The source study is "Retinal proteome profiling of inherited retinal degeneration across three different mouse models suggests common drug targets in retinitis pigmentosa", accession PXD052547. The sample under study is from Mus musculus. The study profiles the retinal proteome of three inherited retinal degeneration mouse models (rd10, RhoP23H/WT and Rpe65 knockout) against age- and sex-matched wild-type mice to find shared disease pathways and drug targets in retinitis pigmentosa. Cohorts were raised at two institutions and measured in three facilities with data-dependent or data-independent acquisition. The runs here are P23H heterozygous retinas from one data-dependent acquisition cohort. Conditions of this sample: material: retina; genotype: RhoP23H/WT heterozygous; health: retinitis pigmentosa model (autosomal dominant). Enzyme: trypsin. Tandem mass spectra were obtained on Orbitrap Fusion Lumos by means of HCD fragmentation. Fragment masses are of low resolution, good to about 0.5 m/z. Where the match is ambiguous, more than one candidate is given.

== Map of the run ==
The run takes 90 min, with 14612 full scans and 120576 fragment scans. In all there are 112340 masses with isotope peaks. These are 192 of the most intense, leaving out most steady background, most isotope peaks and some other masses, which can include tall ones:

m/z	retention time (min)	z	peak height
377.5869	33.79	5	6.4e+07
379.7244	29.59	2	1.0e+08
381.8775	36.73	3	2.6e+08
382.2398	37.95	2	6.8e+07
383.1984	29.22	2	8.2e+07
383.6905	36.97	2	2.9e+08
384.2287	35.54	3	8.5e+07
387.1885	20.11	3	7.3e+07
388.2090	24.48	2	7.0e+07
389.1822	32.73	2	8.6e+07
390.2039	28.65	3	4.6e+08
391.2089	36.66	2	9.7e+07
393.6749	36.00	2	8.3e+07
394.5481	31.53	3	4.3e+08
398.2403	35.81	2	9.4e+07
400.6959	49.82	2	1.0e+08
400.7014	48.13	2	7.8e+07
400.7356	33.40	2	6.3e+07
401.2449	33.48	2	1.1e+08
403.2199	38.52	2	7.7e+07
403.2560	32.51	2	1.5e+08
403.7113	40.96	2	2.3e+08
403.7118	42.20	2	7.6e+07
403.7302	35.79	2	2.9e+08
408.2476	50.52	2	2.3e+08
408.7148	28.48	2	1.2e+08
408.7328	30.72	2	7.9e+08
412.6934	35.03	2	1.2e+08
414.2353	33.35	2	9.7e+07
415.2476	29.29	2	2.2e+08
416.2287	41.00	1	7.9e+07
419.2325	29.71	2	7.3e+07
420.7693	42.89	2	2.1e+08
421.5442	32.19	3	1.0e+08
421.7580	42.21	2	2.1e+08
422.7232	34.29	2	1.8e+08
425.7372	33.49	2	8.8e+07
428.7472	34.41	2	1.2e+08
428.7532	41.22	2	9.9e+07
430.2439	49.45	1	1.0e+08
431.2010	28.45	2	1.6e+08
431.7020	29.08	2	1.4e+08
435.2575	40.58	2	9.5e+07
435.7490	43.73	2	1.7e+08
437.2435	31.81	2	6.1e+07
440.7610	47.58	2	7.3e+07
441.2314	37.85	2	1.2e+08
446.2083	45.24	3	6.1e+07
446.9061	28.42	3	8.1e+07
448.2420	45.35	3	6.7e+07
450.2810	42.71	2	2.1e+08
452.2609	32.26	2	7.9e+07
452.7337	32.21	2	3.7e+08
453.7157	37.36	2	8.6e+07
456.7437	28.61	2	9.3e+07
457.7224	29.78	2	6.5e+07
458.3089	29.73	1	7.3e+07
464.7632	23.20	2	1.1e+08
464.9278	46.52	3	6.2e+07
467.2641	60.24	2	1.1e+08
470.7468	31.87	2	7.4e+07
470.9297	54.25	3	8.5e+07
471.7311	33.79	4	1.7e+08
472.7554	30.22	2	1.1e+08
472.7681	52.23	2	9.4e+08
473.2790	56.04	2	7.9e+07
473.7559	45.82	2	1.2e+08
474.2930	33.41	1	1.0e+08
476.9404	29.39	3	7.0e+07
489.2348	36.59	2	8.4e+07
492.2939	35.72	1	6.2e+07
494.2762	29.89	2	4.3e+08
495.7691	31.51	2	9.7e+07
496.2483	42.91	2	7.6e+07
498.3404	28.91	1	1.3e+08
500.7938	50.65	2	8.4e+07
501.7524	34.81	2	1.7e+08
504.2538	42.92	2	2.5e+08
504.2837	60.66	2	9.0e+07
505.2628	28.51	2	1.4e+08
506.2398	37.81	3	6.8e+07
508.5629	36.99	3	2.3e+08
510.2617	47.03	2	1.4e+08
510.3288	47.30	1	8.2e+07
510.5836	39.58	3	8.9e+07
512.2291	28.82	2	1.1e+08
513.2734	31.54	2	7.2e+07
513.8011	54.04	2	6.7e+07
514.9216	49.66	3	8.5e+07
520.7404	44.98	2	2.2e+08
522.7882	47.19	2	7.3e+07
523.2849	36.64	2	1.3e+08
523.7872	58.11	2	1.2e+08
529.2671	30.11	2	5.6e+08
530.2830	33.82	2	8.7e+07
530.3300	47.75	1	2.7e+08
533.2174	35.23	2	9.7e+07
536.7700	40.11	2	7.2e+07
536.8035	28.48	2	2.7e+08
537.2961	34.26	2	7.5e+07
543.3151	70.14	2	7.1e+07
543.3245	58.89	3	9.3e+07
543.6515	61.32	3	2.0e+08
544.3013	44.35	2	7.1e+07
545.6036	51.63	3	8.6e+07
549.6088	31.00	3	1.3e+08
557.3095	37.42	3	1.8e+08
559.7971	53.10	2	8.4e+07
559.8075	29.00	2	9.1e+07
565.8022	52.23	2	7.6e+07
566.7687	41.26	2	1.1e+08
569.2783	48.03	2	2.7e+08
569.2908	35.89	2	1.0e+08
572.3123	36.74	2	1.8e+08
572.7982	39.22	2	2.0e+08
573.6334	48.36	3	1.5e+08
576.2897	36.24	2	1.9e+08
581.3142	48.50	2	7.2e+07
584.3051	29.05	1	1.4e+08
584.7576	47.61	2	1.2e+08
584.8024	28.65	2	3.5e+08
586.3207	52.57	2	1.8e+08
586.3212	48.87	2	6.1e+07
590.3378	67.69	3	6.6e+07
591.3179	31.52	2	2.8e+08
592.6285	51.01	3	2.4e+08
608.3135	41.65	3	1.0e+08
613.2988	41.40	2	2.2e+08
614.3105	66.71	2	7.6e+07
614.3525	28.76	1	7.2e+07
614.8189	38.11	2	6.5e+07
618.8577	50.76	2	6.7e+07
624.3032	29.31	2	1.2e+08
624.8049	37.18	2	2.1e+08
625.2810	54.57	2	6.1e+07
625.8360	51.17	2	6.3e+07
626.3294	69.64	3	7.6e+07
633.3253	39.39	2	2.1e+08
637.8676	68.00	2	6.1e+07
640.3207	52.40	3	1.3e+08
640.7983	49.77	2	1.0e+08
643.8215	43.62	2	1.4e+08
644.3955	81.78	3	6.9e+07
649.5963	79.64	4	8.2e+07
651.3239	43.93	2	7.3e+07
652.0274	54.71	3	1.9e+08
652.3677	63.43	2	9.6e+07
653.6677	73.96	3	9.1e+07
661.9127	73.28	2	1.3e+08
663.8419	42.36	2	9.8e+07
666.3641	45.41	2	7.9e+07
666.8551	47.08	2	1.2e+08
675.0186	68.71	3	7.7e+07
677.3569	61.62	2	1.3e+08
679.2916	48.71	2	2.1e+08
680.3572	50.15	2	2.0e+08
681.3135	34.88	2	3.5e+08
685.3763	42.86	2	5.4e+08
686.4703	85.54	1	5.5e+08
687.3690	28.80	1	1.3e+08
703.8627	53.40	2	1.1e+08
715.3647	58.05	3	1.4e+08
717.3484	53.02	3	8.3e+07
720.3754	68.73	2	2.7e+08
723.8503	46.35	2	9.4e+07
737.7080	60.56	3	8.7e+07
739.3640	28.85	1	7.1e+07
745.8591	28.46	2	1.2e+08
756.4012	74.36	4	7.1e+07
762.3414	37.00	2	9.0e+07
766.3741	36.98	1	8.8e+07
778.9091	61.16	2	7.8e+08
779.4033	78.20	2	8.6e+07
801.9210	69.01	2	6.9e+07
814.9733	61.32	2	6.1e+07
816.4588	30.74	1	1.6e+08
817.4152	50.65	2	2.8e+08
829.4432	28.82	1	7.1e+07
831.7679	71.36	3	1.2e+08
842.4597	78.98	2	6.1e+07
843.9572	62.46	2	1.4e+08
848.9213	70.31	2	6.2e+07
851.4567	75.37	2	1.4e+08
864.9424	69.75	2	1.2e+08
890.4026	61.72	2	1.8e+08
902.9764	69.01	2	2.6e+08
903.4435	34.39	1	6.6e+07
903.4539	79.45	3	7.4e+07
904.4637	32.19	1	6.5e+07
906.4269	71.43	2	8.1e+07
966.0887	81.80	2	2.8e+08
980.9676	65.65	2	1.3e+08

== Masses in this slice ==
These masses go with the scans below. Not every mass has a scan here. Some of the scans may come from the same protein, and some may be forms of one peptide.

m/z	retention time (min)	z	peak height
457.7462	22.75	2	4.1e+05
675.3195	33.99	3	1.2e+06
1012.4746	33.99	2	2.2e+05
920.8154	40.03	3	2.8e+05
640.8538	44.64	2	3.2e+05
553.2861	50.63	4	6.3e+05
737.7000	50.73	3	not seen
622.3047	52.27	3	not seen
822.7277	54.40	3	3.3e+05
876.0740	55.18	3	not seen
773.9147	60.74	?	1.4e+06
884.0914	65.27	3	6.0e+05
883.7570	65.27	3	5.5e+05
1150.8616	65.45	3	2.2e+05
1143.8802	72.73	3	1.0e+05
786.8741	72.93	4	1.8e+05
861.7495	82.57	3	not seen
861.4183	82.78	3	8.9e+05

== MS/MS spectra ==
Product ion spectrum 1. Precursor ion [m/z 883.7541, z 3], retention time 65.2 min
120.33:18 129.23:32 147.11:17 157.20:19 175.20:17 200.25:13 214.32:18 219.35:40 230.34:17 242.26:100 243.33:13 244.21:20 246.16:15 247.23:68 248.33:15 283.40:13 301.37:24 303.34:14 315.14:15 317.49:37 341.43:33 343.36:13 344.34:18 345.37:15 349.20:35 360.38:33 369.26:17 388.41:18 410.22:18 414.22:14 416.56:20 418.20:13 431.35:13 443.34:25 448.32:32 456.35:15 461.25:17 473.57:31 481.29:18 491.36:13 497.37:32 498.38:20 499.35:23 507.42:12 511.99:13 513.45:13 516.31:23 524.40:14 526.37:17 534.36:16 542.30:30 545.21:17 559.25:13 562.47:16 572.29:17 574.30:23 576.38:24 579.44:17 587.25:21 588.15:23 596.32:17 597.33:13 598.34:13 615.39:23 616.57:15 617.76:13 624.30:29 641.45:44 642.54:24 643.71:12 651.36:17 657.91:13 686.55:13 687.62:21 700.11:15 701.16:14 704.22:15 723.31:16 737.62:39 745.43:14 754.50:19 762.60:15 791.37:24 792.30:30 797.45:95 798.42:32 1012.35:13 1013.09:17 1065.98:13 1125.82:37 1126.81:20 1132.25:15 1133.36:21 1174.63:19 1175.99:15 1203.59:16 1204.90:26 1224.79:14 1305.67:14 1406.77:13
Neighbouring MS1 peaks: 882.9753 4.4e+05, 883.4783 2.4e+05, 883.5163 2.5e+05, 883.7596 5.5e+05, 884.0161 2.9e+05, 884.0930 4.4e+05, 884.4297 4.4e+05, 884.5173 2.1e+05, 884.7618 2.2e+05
First choice: GVGSSMAQLLTC(cam)AAQGNEHYTGVAAR
ID confidence: confident
Marked peaks:
mz,ion
129.23,a2
157.20,b2 or y1-H2O
175.20,y1
214.32,b3
283.40,b4-H2O
301.37,b4
317.49,y3
388.41,b5
416.56,y4
473.57,y5
588.15,y11++
687.62,y13++ or y19+++
723.31,y14++
737.62,y7
1174.63,y11

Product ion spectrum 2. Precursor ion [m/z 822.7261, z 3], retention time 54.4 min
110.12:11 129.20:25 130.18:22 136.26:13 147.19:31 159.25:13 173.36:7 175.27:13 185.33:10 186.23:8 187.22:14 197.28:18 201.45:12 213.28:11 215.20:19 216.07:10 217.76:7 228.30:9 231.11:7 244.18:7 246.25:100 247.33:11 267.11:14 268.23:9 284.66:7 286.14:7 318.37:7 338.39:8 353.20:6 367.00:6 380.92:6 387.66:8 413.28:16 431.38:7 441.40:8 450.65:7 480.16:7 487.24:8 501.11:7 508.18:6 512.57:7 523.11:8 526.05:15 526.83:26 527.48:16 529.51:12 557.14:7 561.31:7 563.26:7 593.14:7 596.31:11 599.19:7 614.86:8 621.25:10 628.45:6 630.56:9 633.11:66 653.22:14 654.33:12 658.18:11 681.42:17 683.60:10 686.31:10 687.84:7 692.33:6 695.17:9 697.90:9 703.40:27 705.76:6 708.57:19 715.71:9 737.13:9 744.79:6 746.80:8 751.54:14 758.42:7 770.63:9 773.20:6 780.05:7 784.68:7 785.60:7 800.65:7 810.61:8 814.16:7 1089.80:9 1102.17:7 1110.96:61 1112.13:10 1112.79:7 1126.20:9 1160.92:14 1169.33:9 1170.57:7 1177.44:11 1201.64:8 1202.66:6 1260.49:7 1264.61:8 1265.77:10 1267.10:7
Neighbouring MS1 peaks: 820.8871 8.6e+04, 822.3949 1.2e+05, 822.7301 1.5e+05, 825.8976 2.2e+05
First choice: LTESLHEVYEPDWYGREDVK isolated at M+1
ID confidence: probable
Marked peaks:
mz,ion
110.12,imm. H
129.20,y1-H2O
136.26,imm. Y
147.19,y1
159.25,imm. W
187.22,a2
197.28,b2-H2O
215.20,b2
246.25,y2
413.28,b4-H2O
431.38,b4
526.83,y8++
628.45,y5-H2O
633.11,y10++
681.42,b6
703.40,y6
800.65,b13++
1110.96,b18++
1126.20,y18++
1201.64,b10
1202.66,b10 iso1
1264.61,y10

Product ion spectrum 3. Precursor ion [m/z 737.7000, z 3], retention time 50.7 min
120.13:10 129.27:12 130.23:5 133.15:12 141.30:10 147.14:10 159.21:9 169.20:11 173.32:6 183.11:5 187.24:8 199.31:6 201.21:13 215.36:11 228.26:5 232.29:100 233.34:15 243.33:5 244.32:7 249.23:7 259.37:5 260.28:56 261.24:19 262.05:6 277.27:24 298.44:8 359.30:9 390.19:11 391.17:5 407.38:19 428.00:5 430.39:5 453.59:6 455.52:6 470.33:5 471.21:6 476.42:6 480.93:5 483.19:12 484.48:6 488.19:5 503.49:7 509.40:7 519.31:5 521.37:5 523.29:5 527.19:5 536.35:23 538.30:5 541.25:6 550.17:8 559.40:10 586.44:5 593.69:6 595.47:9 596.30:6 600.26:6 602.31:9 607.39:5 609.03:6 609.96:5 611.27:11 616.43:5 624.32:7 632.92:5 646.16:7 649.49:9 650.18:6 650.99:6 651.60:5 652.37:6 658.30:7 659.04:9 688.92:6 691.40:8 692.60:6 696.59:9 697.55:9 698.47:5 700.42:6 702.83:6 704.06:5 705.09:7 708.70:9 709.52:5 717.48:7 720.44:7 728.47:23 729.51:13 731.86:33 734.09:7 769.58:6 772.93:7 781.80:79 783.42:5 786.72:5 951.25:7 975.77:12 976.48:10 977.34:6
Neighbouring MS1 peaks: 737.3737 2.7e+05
First choice: C(cam)VFELPAEN(deam)AKPHDVEINK
ID confidence: likely
Close rivals: C(cam)VFELPAENAKPHDVEINK isolated at M+1 [unlikely]
The 1 Da shift has two readings: isotope or deamidation.
Marked peaks for the leading candidate:
mz,ion
120.13,imm. F
129.27,y1-H2O
133.15,a1
147.14,y1
232.29,a2
260.28,b2
359.30,y6++
407.38,b3
503.49,y4
536.35,b4
602.31,y5
649.49,b5
717.48,y6
728.47,b6-H2O
729.51,b6-H2O iso1
731.86,parent-H2O+++
781.80,y14++

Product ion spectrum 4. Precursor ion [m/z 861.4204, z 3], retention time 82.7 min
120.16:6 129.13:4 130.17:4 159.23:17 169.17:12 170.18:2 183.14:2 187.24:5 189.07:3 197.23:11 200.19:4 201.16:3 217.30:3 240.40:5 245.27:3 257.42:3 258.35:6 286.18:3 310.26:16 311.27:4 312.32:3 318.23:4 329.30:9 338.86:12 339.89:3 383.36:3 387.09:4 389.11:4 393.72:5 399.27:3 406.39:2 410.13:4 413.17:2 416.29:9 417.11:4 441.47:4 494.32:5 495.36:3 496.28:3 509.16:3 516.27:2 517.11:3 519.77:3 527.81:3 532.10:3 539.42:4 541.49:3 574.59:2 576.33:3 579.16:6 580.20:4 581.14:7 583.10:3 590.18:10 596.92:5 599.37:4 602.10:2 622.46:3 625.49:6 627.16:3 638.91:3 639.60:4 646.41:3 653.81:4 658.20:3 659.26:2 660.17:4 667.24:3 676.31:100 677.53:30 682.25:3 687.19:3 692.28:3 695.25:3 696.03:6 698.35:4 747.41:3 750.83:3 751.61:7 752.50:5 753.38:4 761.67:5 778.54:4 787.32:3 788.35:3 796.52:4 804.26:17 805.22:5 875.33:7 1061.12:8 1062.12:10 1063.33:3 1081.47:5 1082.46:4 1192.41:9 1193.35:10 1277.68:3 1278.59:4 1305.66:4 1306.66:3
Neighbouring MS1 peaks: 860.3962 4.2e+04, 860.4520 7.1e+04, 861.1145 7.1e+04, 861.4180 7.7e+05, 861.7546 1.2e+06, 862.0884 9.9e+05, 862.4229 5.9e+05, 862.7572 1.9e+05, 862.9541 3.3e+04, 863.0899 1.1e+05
First choice: EKEFFDVWPVLMGEAQPYSGPR
ID confidence: confident
Marked peaks:
mz,ion
159.23,imm. W
329.30,y3
338.86,y6++
387.09,b3
416.29,y4
579.16,y5
590.18,b9++
676.31,y6
804.26,y7
805.22,y7 iso1
875.33,y8
1081.47,b8
1082.46,b8 iso1
1192.41,y11
1305.66,y12
1306.66,y12 iso1

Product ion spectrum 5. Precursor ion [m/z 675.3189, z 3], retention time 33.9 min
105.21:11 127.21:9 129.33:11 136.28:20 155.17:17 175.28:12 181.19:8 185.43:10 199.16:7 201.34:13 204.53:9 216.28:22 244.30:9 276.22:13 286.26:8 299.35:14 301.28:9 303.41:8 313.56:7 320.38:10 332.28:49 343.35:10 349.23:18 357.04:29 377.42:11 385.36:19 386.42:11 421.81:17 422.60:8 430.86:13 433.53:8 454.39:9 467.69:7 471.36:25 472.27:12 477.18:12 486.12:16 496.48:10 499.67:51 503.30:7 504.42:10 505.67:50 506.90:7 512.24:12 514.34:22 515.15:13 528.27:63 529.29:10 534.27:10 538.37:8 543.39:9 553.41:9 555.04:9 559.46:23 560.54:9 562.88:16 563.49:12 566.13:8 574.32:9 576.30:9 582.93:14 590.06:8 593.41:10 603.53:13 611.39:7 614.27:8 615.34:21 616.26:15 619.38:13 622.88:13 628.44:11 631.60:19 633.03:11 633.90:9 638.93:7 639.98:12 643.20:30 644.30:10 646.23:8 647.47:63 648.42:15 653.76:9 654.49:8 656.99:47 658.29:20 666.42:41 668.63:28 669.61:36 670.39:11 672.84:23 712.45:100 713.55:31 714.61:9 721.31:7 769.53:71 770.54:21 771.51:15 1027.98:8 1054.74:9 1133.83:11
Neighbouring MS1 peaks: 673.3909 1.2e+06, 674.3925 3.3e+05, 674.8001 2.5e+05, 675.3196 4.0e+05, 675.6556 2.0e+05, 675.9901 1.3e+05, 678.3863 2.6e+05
First choice: QGDRGEAGAQGPMGPSGPAGAR
ID confidence: confident
Marked peaks:
mz,ion
175.28,y1
286.26,y3-NH3
301.28,b3
303.41,y3
421.81,b9++
471.36,y5
499.67,y11++
514.34,b5 or b11++
528.27,y6
529.29,y6 iso1
562.88,b12++
615.34,y7
628.44,b13++
643.20,b6
644.30,b6 iso1
656.99,b14++
669.61,parent-H2O+++
712.45,y8
713.55,y8 iso1
769.53,y9
770.54,y9 iso1
1054.74,y12

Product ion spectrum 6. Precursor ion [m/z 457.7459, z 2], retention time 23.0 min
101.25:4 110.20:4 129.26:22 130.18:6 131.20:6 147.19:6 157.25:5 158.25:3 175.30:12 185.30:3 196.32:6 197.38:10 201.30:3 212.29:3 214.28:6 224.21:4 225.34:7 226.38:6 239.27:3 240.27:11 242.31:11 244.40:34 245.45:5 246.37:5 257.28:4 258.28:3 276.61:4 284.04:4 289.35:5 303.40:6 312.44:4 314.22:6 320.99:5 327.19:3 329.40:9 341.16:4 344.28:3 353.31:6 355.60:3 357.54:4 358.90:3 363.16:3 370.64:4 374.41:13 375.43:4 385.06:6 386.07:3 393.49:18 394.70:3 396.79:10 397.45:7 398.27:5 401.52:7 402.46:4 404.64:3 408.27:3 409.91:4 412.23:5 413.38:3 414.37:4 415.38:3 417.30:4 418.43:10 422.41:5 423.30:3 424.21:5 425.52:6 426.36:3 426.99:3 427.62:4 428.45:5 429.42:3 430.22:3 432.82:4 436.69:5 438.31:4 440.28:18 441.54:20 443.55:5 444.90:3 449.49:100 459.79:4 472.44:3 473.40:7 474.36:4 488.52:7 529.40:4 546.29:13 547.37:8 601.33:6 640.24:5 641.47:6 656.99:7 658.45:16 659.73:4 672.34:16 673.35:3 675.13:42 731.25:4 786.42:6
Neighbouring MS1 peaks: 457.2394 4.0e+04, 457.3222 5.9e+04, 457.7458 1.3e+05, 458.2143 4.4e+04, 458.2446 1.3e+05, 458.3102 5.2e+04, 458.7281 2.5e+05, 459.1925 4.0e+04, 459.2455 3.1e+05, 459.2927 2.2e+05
First choice: QQGQVAGAR
ID confidence: confident
Marked peaks:
mz,ion
101.25,a1
175.30,y1
239.27,b2-H2O
240.27,b2-NH3
246.37,y2
257.28,b2
303.40,y3
314.22,b3
374.41,y4
375.43,y4 iso1
473.40,y5
658.45,y7

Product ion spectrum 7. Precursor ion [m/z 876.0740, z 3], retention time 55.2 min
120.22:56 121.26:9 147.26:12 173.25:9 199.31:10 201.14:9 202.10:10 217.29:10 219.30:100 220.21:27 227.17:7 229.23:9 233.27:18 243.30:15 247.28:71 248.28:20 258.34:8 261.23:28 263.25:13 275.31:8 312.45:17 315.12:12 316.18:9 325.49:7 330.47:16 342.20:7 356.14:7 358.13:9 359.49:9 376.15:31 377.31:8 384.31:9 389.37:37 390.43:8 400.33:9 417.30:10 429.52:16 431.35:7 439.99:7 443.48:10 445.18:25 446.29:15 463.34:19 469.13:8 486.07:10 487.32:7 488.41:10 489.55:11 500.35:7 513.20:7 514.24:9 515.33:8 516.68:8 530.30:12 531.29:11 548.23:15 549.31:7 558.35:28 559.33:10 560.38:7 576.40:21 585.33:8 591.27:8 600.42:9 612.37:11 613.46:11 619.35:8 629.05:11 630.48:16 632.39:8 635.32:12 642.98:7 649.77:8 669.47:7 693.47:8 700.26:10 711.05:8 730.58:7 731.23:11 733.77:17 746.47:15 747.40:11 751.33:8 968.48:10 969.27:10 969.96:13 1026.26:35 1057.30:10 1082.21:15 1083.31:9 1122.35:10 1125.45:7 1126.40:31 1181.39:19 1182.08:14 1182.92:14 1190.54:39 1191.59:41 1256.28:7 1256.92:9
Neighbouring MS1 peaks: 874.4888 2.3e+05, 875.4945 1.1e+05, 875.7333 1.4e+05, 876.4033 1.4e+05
First choice: FVESILSNNTTDDHC(cam)Q(deam)EFVNQK
ID confidence: possible
Close rivals: FVESILSNN(deam)TTDDHC(cam)QEFVNQK [unlikely]; FVESILSNNTTDDHC(cam)QEFVNQK isolated at M+1 [unlikely]; FVESILSN(deam)NTTDDHC(cam)QEFVNQK [unlikely]
Marked peaks for the leading candidate:
mz,ion
120.22,imm. F
147.26,y1
219.30,a2
229.23,b2-H2O
247.28,b2
258.34,y2-NH3
275.31,y2
376.15,b3
377.31,b3 iso1
389.37,y3
390.43,y3 iso1
463.34,b4
488.41,y4
558.35,b5-H2O
559.33,b5-H2O iso1
576.40,b5
635.32,y5
711.05,y11++
746.47,y6-H2O
751.33,y19+++
1026.26,y17++
1126.40,y19++
1190.54,y9

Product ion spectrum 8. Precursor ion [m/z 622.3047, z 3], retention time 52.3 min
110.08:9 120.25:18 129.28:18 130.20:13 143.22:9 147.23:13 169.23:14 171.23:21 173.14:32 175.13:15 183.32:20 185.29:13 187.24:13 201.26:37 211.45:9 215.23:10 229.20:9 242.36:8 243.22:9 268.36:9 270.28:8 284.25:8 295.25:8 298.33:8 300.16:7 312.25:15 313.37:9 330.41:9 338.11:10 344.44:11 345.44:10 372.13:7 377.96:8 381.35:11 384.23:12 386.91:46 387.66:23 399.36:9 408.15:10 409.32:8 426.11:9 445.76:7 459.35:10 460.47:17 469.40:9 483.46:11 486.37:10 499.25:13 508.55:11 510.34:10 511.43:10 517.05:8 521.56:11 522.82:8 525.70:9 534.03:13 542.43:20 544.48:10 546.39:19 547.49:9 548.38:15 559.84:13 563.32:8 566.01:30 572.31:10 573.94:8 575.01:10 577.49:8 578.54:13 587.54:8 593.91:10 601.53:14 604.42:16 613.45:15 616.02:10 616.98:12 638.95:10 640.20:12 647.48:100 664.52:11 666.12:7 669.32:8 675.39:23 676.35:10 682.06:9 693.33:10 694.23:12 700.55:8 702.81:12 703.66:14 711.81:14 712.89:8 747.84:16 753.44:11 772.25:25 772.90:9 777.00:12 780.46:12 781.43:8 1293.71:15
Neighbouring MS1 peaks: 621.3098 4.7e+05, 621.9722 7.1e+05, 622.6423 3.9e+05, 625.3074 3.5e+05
First choice: LGGGSAEPLSSQ(deam)SFSFHR
ID confidence: probable
Marked peaks:
mz,ion
110.08,imm. H
120.25,imm. F
143.22,a2
171.23,b2
175.13,y1
295.25,y2-NH3
312.25,y2
372.13,b5
459.35,y3
542.43,y9++
546.39,y4
547.49,y4 iso1
572.31,b7
647.48,y11++
669.32,b8
675.39,y5-H2O
693.33,y5
780.46,y6
1293.71,y11

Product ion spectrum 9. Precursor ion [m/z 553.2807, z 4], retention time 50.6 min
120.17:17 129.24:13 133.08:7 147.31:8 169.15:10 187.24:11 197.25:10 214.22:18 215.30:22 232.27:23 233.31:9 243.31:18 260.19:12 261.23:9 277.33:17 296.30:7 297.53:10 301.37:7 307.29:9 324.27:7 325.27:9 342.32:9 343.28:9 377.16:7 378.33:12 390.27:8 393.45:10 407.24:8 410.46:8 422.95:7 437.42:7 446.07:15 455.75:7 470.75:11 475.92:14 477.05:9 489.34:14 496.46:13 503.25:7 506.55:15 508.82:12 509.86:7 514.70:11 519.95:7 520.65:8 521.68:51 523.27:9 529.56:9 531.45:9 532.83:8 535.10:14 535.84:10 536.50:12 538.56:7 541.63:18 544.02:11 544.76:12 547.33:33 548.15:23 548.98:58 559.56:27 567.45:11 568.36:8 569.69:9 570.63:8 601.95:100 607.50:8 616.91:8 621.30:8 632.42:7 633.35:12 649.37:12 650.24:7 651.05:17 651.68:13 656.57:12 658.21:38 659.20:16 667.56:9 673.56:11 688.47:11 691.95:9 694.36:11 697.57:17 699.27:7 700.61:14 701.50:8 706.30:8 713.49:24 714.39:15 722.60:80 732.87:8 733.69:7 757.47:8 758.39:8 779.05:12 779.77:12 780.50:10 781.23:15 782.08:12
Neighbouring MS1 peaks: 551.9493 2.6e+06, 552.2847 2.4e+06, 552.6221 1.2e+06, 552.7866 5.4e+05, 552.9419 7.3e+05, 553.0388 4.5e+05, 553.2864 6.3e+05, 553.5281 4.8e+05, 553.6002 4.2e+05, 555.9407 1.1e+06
First choice: C(cam)VFELPAENAKPHDVEINK
ID confidence: probable
Marked peaks:
mz,ion
120.17,imm. F
133.08,a1
147.31,y1
260.19,b2
407.24,b3
503.25,y4
521.68,y14+++ or b9-H2O++
548.98,parent-H2O++++
601.95,y16+++
649.37,b5
650.24,b5 iso1
697.57,y12++
732.87,y13++

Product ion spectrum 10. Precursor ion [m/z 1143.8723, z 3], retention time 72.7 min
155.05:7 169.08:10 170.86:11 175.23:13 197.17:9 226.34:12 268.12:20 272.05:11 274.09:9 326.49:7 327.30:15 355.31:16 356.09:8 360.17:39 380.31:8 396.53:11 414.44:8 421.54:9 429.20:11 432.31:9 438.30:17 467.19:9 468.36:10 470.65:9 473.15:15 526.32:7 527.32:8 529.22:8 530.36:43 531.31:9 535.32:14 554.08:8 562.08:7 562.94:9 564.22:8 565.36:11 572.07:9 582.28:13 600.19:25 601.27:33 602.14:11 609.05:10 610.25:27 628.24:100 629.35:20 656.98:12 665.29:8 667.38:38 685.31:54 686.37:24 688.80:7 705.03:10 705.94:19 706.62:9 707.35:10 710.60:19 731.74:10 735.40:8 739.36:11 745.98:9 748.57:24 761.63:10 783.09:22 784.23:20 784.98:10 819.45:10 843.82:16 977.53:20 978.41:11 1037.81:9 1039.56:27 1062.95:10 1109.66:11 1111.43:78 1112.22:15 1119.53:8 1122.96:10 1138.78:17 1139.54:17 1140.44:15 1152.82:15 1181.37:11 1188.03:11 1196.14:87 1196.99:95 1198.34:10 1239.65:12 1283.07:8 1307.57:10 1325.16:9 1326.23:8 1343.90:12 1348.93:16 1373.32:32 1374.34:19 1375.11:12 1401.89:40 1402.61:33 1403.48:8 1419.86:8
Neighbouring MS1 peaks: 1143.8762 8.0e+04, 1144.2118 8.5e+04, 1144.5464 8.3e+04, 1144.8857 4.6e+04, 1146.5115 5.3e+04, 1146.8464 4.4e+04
First choice: SGETGPVGPP(ox)GSP(ox)GPP(ox)GP(ox)PGP(ox)PGPGIDMSAFAGLGQR
ID confidence: unlikely
Close rivals: SGETGPVGP(ox)PGSP(ox)GPP(ox)GPP(ox)GP(ox)PGPGIDMSAFAGLGQR [unlikely]; SGETGPVGP(ox)PGSP(ox)GPP(ox)GP(ox)PGPP(ox)GPGIDMSAFAGLGQR [unlikely]
Positional isomers that this scan does not fully resolve.
Marked peaks for the leading candidate:
mz,ion
175.23,y1
274.09,b3
360.17,y3
432.31,b5
473.15,y4
529.22,b6
530.36,y5
531.31,y5 iso1
601.27,y6
602.14,y6 iso1
610.25,b7-H2O
628.24,b7
629.35,b7 iso1
667.38,b8-H2O
685.31,b8
686.37,b8 iso1
748.57,y7
819.45,y8
843.82,b19++ or y17++
977.53,y20++ or b22++
1039.56,b12
1111.43,y23++
1196.14,y25++
1196.99,b27++
1239.65,y26++
1373.32,y29++
1401.89,y30++

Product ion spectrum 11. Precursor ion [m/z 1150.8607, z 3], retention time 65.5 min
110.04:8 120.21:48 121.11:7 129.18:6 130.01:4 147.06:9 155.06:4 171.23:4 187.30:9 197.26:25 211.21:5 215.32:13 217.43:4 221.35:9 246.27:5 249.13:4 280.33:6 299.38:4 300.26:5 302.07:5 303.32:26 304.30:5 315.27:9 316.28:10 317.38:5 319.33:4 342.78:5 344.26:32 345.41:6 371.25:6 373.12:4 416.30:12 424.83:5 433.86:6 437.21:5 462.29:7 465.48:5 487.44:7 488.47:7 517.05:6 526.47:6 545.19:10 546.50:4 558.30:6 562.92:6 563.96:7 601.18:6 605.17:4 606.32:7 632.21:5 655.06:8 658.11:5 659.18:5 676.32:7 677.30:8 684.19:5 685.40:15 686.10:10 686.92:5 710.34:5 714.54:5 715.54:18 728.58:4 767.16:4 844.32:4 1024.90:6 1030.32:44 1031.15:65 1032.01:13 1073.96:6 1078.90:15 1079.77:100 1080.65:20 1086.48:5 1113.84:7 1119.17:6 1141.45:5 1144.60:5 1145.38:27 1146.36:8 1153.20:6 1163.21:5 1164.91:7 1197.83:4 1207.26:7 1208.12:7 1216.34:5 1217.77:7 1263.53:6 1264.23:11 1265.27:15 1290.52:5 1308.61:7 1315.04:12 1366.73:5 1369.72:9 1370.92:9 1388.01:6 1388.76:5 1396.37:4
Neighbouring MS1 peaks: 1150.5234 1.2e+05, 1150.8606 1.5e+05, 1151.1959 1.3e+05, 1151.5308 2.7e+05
First choice: ITFPGC(cam)FTNSC(cam)C(cam)SHPLSNPGELEENNAIGVK isolated at M+1
ID confidence: possible
Close rivals: ITFPGC(cam)FTNSC(cam)C(cam)SHPLSN(deam)PGELEENNAIGVK [unlikely]; ITFPGC(cam)FTN(deam)SC(cam)C(cam)SHPLSNPGELEENNAIGVK [unlikely]
Marked peaks for the leading candidate:
mz,ion
110.04,imm. H
120.21,imm. F
129.18,y1-H2O
147.06,y1
187.30,a2
197.26,b2-H2O
215.32,b2
246.27,y2
303.32,y3
344.26,b3-H2O
416.30,y4
676.32,b6
685.40,y13++
715.54,y7
1030.32,y28+++
1163.21,y21++
1369.72,y13
1370.92,y13 iso1

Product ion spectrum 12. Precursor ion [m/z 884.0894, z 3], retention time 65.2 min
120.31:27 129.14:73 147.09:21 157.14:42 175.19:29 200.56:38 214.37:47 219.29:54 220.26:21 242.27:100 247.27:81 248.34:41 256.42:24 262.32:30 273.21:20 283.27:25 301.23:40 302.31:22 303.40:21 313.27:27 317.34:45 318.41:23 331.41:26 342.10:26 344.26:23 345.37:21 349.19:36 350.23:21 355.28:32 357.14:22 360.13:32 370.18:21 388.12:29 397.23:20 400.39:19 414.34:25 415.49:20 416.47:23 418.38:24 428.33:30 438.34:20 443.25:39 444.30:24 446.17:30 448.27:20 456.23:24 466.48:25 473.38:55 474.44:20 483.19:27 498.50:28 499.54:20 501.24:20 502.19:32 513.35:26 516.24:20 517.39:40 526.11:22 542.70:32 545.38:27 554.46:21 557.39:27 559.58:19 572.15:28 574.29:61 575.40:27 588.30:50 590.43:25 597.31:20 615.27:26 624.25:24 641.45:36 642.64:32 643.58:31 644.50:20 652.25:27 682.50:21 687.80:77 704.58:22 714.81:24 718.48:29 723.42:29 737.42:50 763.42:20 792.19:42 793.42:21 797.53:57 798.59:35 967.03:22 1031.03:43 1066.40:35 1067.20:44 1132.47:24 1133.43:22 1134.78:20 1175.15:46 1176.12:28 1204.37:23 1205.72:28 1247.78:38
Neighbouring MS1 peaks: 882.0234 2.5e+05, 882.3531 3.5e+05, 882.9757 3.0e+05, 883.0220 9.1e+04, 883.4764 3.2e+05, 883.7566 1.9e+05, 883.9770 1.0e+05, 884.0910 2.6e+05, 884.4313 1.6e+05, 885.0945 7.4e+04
Compared with scan 1, the neutral mass is about 1.01 Da heavier. Shared peaks include that scan's b4, b5, y1, y3, y5, y7, y11++ and y14++.
First choice: GVGSSMAQLLTC(cam)AAQGN(deam)EHYTGVAAR
ID confidence: probable
Marked peaks:
mz,ion
129.14,a2
157.14,b2
175.19,y1
283.27,b4-H2O
301.23,b4
317.34,y3
370.18,b5-H2O
388.12,b5
416.47,y4 or b9++
473.38,y5
474.44,y5 iso1
501.24,b6-H2O
557.39,y6-NH3
574.29,y6
575.40,y6 iso1
588.30,y11++
590.43,b7
687.80,y13++ or y19+++
718.48,b8
723.42,y14++
737.42,y7
967.03,y18++
1031.03,y19++
1066.40,y20++
1132.47,y21++
1205.72,b12
1247.78,y24++

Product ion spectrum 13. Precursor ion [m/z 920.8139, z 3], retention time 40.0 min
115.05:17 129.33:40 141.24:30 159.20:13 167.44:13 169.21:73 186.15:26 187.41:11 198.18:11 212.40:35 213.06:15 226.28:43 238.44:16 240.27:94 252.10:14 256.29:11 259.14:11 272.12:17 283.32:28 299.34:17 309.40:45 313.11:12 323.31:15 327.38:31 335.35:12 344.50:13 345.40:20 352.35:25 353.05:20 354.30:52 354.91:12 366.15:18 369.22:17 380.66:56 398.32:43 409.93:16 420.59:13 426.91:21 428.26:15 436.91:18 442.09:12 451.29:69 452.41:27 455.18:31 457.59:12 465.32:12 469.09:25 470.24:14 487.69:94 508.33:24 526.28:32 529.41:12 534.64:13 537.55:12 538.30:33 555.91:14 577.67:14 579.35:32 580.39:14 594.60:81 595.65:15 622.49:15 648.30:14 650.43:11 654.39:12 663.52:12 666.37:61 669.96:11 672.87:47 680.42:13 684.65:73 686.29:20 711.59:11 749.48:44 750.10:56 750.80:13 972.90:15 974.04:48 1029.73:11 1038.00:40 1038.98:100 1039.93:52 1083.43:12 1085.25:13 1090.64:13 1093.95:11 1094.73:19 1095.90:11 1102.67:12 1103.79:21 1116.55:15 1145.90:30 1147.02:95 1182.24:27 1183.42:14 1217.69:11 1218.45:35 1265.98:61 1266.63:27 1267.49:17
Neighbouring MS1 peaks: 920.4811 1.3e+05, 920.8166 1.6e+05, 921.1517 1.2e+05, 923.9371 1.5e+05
First choice: GTAPAASQPAGKPQPGPTTAPGPQ(deam)PAGPPR
ID confidence: likely
Close rivals: GTAPAASQPAGKPQPGPTTAPGPQPAGPPR isolated at M+1 [unlikely]
The 1 Da shift has two readings: isotope or deamidation.
Marked peaks for the leading candidate:
mz,ion
159.20,b2
212.40,b3-H2O
309.40,b4-H2O
327.38,b4
398.32,b5
594.60,y6
595.65,y6 iso1
684.65,b8
750.10,y16++
1147.02,y24++ or y12
1182.24,y25++
1266.63,y27++

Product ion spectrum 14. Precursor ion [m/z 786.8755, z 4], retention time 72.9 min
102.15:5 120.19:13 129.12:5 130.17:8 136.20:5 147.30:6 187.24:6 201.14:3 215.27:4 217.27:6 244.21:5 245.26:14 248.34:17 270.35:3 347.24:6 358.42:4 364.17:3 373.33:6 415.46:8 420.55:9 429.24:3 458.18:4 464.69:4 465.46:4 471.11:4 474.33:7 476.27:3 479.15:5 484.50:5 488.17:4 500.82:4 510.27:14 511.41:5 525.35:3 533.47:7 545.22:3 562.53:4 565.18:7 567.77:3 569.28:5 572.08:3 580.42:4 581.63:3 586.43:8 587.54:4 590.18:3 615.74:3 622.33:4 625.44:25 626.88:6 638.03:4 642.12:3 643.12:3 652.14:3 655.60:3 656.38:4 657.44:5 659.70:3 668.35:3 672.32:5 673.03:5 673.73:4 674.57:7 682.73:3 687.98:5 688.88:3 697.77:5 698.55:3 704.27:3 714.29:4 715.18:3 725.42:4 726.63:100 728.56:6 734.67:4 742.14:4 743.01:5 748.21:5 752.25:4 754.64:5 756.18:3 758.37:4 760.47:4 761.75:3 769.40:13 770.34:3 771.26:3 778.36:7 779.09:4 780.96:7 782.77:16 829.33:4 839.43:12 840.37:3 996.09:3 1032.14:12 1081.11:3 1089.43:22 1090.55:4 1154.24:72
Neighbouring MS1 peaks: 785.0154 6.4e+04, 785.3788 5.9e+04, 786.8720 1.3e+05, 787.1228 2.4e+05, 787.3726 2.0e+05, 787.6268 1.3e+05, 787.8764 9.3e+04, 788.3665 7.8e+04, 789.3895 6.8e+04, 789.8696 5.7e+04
First choice: KMINVQDVAEC(cam)PHFSSFADELTDYVTK
ID confidence: confident
Marked peaks:
mz,ion
120.19,imm. F
136.20,imm. Y
147.30,y1
248.34,y2
347.24,y3
373.33,b3
420.55,y7++
510.27,y4
511.41,y4 iso1
586.43,b5
625.44,y5
726.63,y6 or b19+++
769.40,b20+++
782.77,parent-H2O++++
839.43,y7
840.37,y7 iso1
1089.43,b19++

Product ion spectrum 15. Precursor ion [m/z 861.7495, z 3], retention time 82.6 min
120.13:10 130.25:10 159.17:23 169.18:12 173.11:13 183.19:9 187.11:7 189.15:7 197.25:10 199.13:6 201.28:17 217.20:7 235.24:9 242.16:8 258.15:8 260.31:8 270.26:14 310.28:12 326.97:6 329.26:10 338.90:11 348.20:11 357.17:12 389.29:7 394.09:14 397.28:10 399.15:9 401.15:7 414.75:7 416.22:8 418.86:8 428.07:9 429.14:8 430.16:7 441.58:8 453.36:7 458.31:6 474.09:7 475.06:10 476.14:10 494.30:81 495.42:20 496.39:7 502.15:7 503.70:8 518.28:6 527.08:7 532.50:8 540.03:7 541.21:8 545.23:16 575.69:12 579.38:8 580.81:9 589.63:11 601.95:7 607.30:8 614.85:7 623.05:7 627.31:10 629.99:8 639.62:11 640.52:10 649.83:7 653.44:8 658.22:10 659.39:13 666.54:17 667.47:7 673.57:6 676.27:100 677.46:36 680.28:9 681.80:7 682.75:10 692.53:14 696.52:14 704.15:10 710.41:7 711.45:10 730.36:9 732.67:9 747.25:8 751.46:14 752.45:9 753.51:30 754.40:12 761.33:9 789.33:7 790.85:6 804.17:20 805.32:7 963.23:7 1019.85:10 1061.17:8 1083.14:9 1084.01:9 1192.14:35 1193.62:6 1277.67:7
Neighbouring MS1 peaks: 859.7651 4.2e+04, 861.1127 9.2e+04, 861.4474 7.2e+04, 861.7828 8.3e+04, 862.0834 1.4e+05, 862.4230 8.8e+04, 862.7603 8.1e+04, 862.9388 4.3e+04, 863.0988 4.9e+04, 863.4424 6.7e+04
First choice: EKEFFDVWPVLMGEAQPYSGPR isolated at M+1
ID confidence: probable
Marked peaks:
mz,ion
258.15,b2
416.22,y4
541.21,b8++
589.63,b9++
653.44,y12++
658.22,y6-H2O
676.27,y6
677.46,y6 iso1
751.46,y14++
761.33,b12++
804.17,y7
805.32,y7 iso1
1061.17,y10
1192.14,y11

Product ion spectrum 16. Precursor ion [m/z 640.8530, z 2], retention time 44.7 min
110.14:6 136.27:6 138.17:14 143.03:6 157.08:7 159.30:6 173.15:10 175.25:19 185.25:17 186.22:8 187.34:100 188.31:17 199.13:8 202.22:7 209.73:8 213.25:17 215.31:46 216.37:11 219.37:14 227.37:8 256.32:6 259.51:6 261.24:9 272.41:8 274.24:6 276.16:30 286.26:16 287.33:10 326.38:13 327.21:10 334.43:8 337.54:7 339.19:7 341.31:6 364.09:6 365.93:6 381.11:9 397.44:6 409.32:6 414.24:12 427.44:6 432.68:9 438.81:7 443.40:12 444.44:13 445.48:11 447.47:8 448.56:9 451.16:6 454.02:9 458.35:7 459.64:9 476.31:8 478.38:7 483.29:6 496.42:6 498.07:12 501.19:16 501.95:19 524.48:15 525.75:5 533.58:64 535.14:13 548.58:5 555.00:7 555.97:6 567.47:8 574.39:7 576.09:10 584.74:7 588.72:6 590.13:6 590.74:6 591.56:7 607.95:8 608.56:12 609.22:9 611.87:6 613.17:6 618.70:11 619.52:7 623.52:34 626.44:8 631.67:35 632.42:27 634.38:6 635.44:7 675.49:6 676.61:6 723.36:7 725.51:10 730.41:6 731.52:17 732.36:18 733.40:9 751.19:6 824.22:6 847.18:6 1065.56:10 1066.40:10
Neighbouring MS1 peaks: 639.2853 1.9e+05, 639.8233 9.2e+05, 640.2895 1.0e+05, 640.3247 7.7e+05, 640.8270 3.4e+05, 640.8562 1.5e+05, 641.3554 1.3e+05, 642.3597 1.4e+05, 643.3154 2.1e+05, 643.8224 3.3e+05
First choice: VLLAGPGPEGGGTR
ID confidence: confident
Marked peaks:
mz,ion
175.25,y1
185.25,a2
213.25,b2
276.16,y2
326.38,b3
397.44,b4
447.47,y5
478.38,y11++
533.58,b6-H2O
535.14,y12++
608.56,b7
631.67,parent-H2O++
730.41,y8

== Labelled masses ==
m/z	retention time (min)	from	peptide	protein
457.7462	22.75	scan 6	QQGQVAGAR	Bsn
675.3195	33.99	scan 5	QGDRGEAGAQGPMGPSGPAGAR	Col2a1
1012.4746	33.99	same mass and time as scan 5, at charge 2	QGDRGEAGAQGPMGPSGPAGAR	Col2a1
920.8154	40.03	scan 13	GTAPAASQPAGKPQPGPTTAPGPQ(deam)PAGPPR (uncertain)	Bsn
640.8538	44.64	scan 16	VLLAGPGPEGGGTR	Ankrd33b
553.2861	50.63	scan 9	C(cam)VFELPAENAKPHDVEINK	Vapb
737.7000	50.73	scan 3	C(cam)VFELPAEN(deam)AKPHDVEINK (uncertain)	Vapb
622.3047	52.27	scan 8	LGGGSAEPLSSQ(deam)SFSFHR	Sntb1
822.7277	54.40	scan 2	LTESLHEVYEPDWYGREDVK isolated at M+1	Amph
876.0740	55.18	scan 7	FVESILSNNTTDDHC(cam)Q(deam)EFVNQK (modification uncertain)	Huwe1
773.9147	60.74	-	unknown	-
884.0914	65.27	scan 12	GVGSSMAQLLTC(cam)AAQGN(deam)EHYTGVAAR	Tln2
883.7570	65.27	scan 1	GVGSSMAQLLTC(cam)AAQGNEHYTGVAAR	Tln2
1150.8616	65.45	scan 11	ITFPGC(cam)FTNSC(cam)C(cam)SHPLSNPGELEENNAIGVK isolated at M+1 (modification uncertain)	Idi1
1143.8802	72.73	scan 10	SGETGPVGPP(ox)GSP(ox)GPP(ox)GP(ox)PGP(ox)PGPGIDMSAFAGLGQR (only a guess)	Col2a1, if the peptide is right
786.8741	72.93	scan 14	KMINVQDVAEC(cam)PHFSSFADELTDYVTK	Pde6b
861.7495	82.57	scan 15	EKEFFDVWPVLMGEAQPYSGPR isolated at M+1	Pde6b
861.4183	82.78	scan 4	EKEFFDVWPVLMGEAQPYSGPR	Pde6b

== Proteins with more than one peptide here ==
- Scans 4, 14 and 15: 2 peptides of Rod cGMP-specific 3',5'-cyclic phosphodiesterase subunit beta (Pde6b, P23440). These scans cover residues 147-173 and 283-304 of its 856 residues.
- Scans 6 and 13: 2 peptides of Protein bassoon (Bsn, O88737). These scans cover residues 1211-1219 and 3824-3853 of its 3942 residues.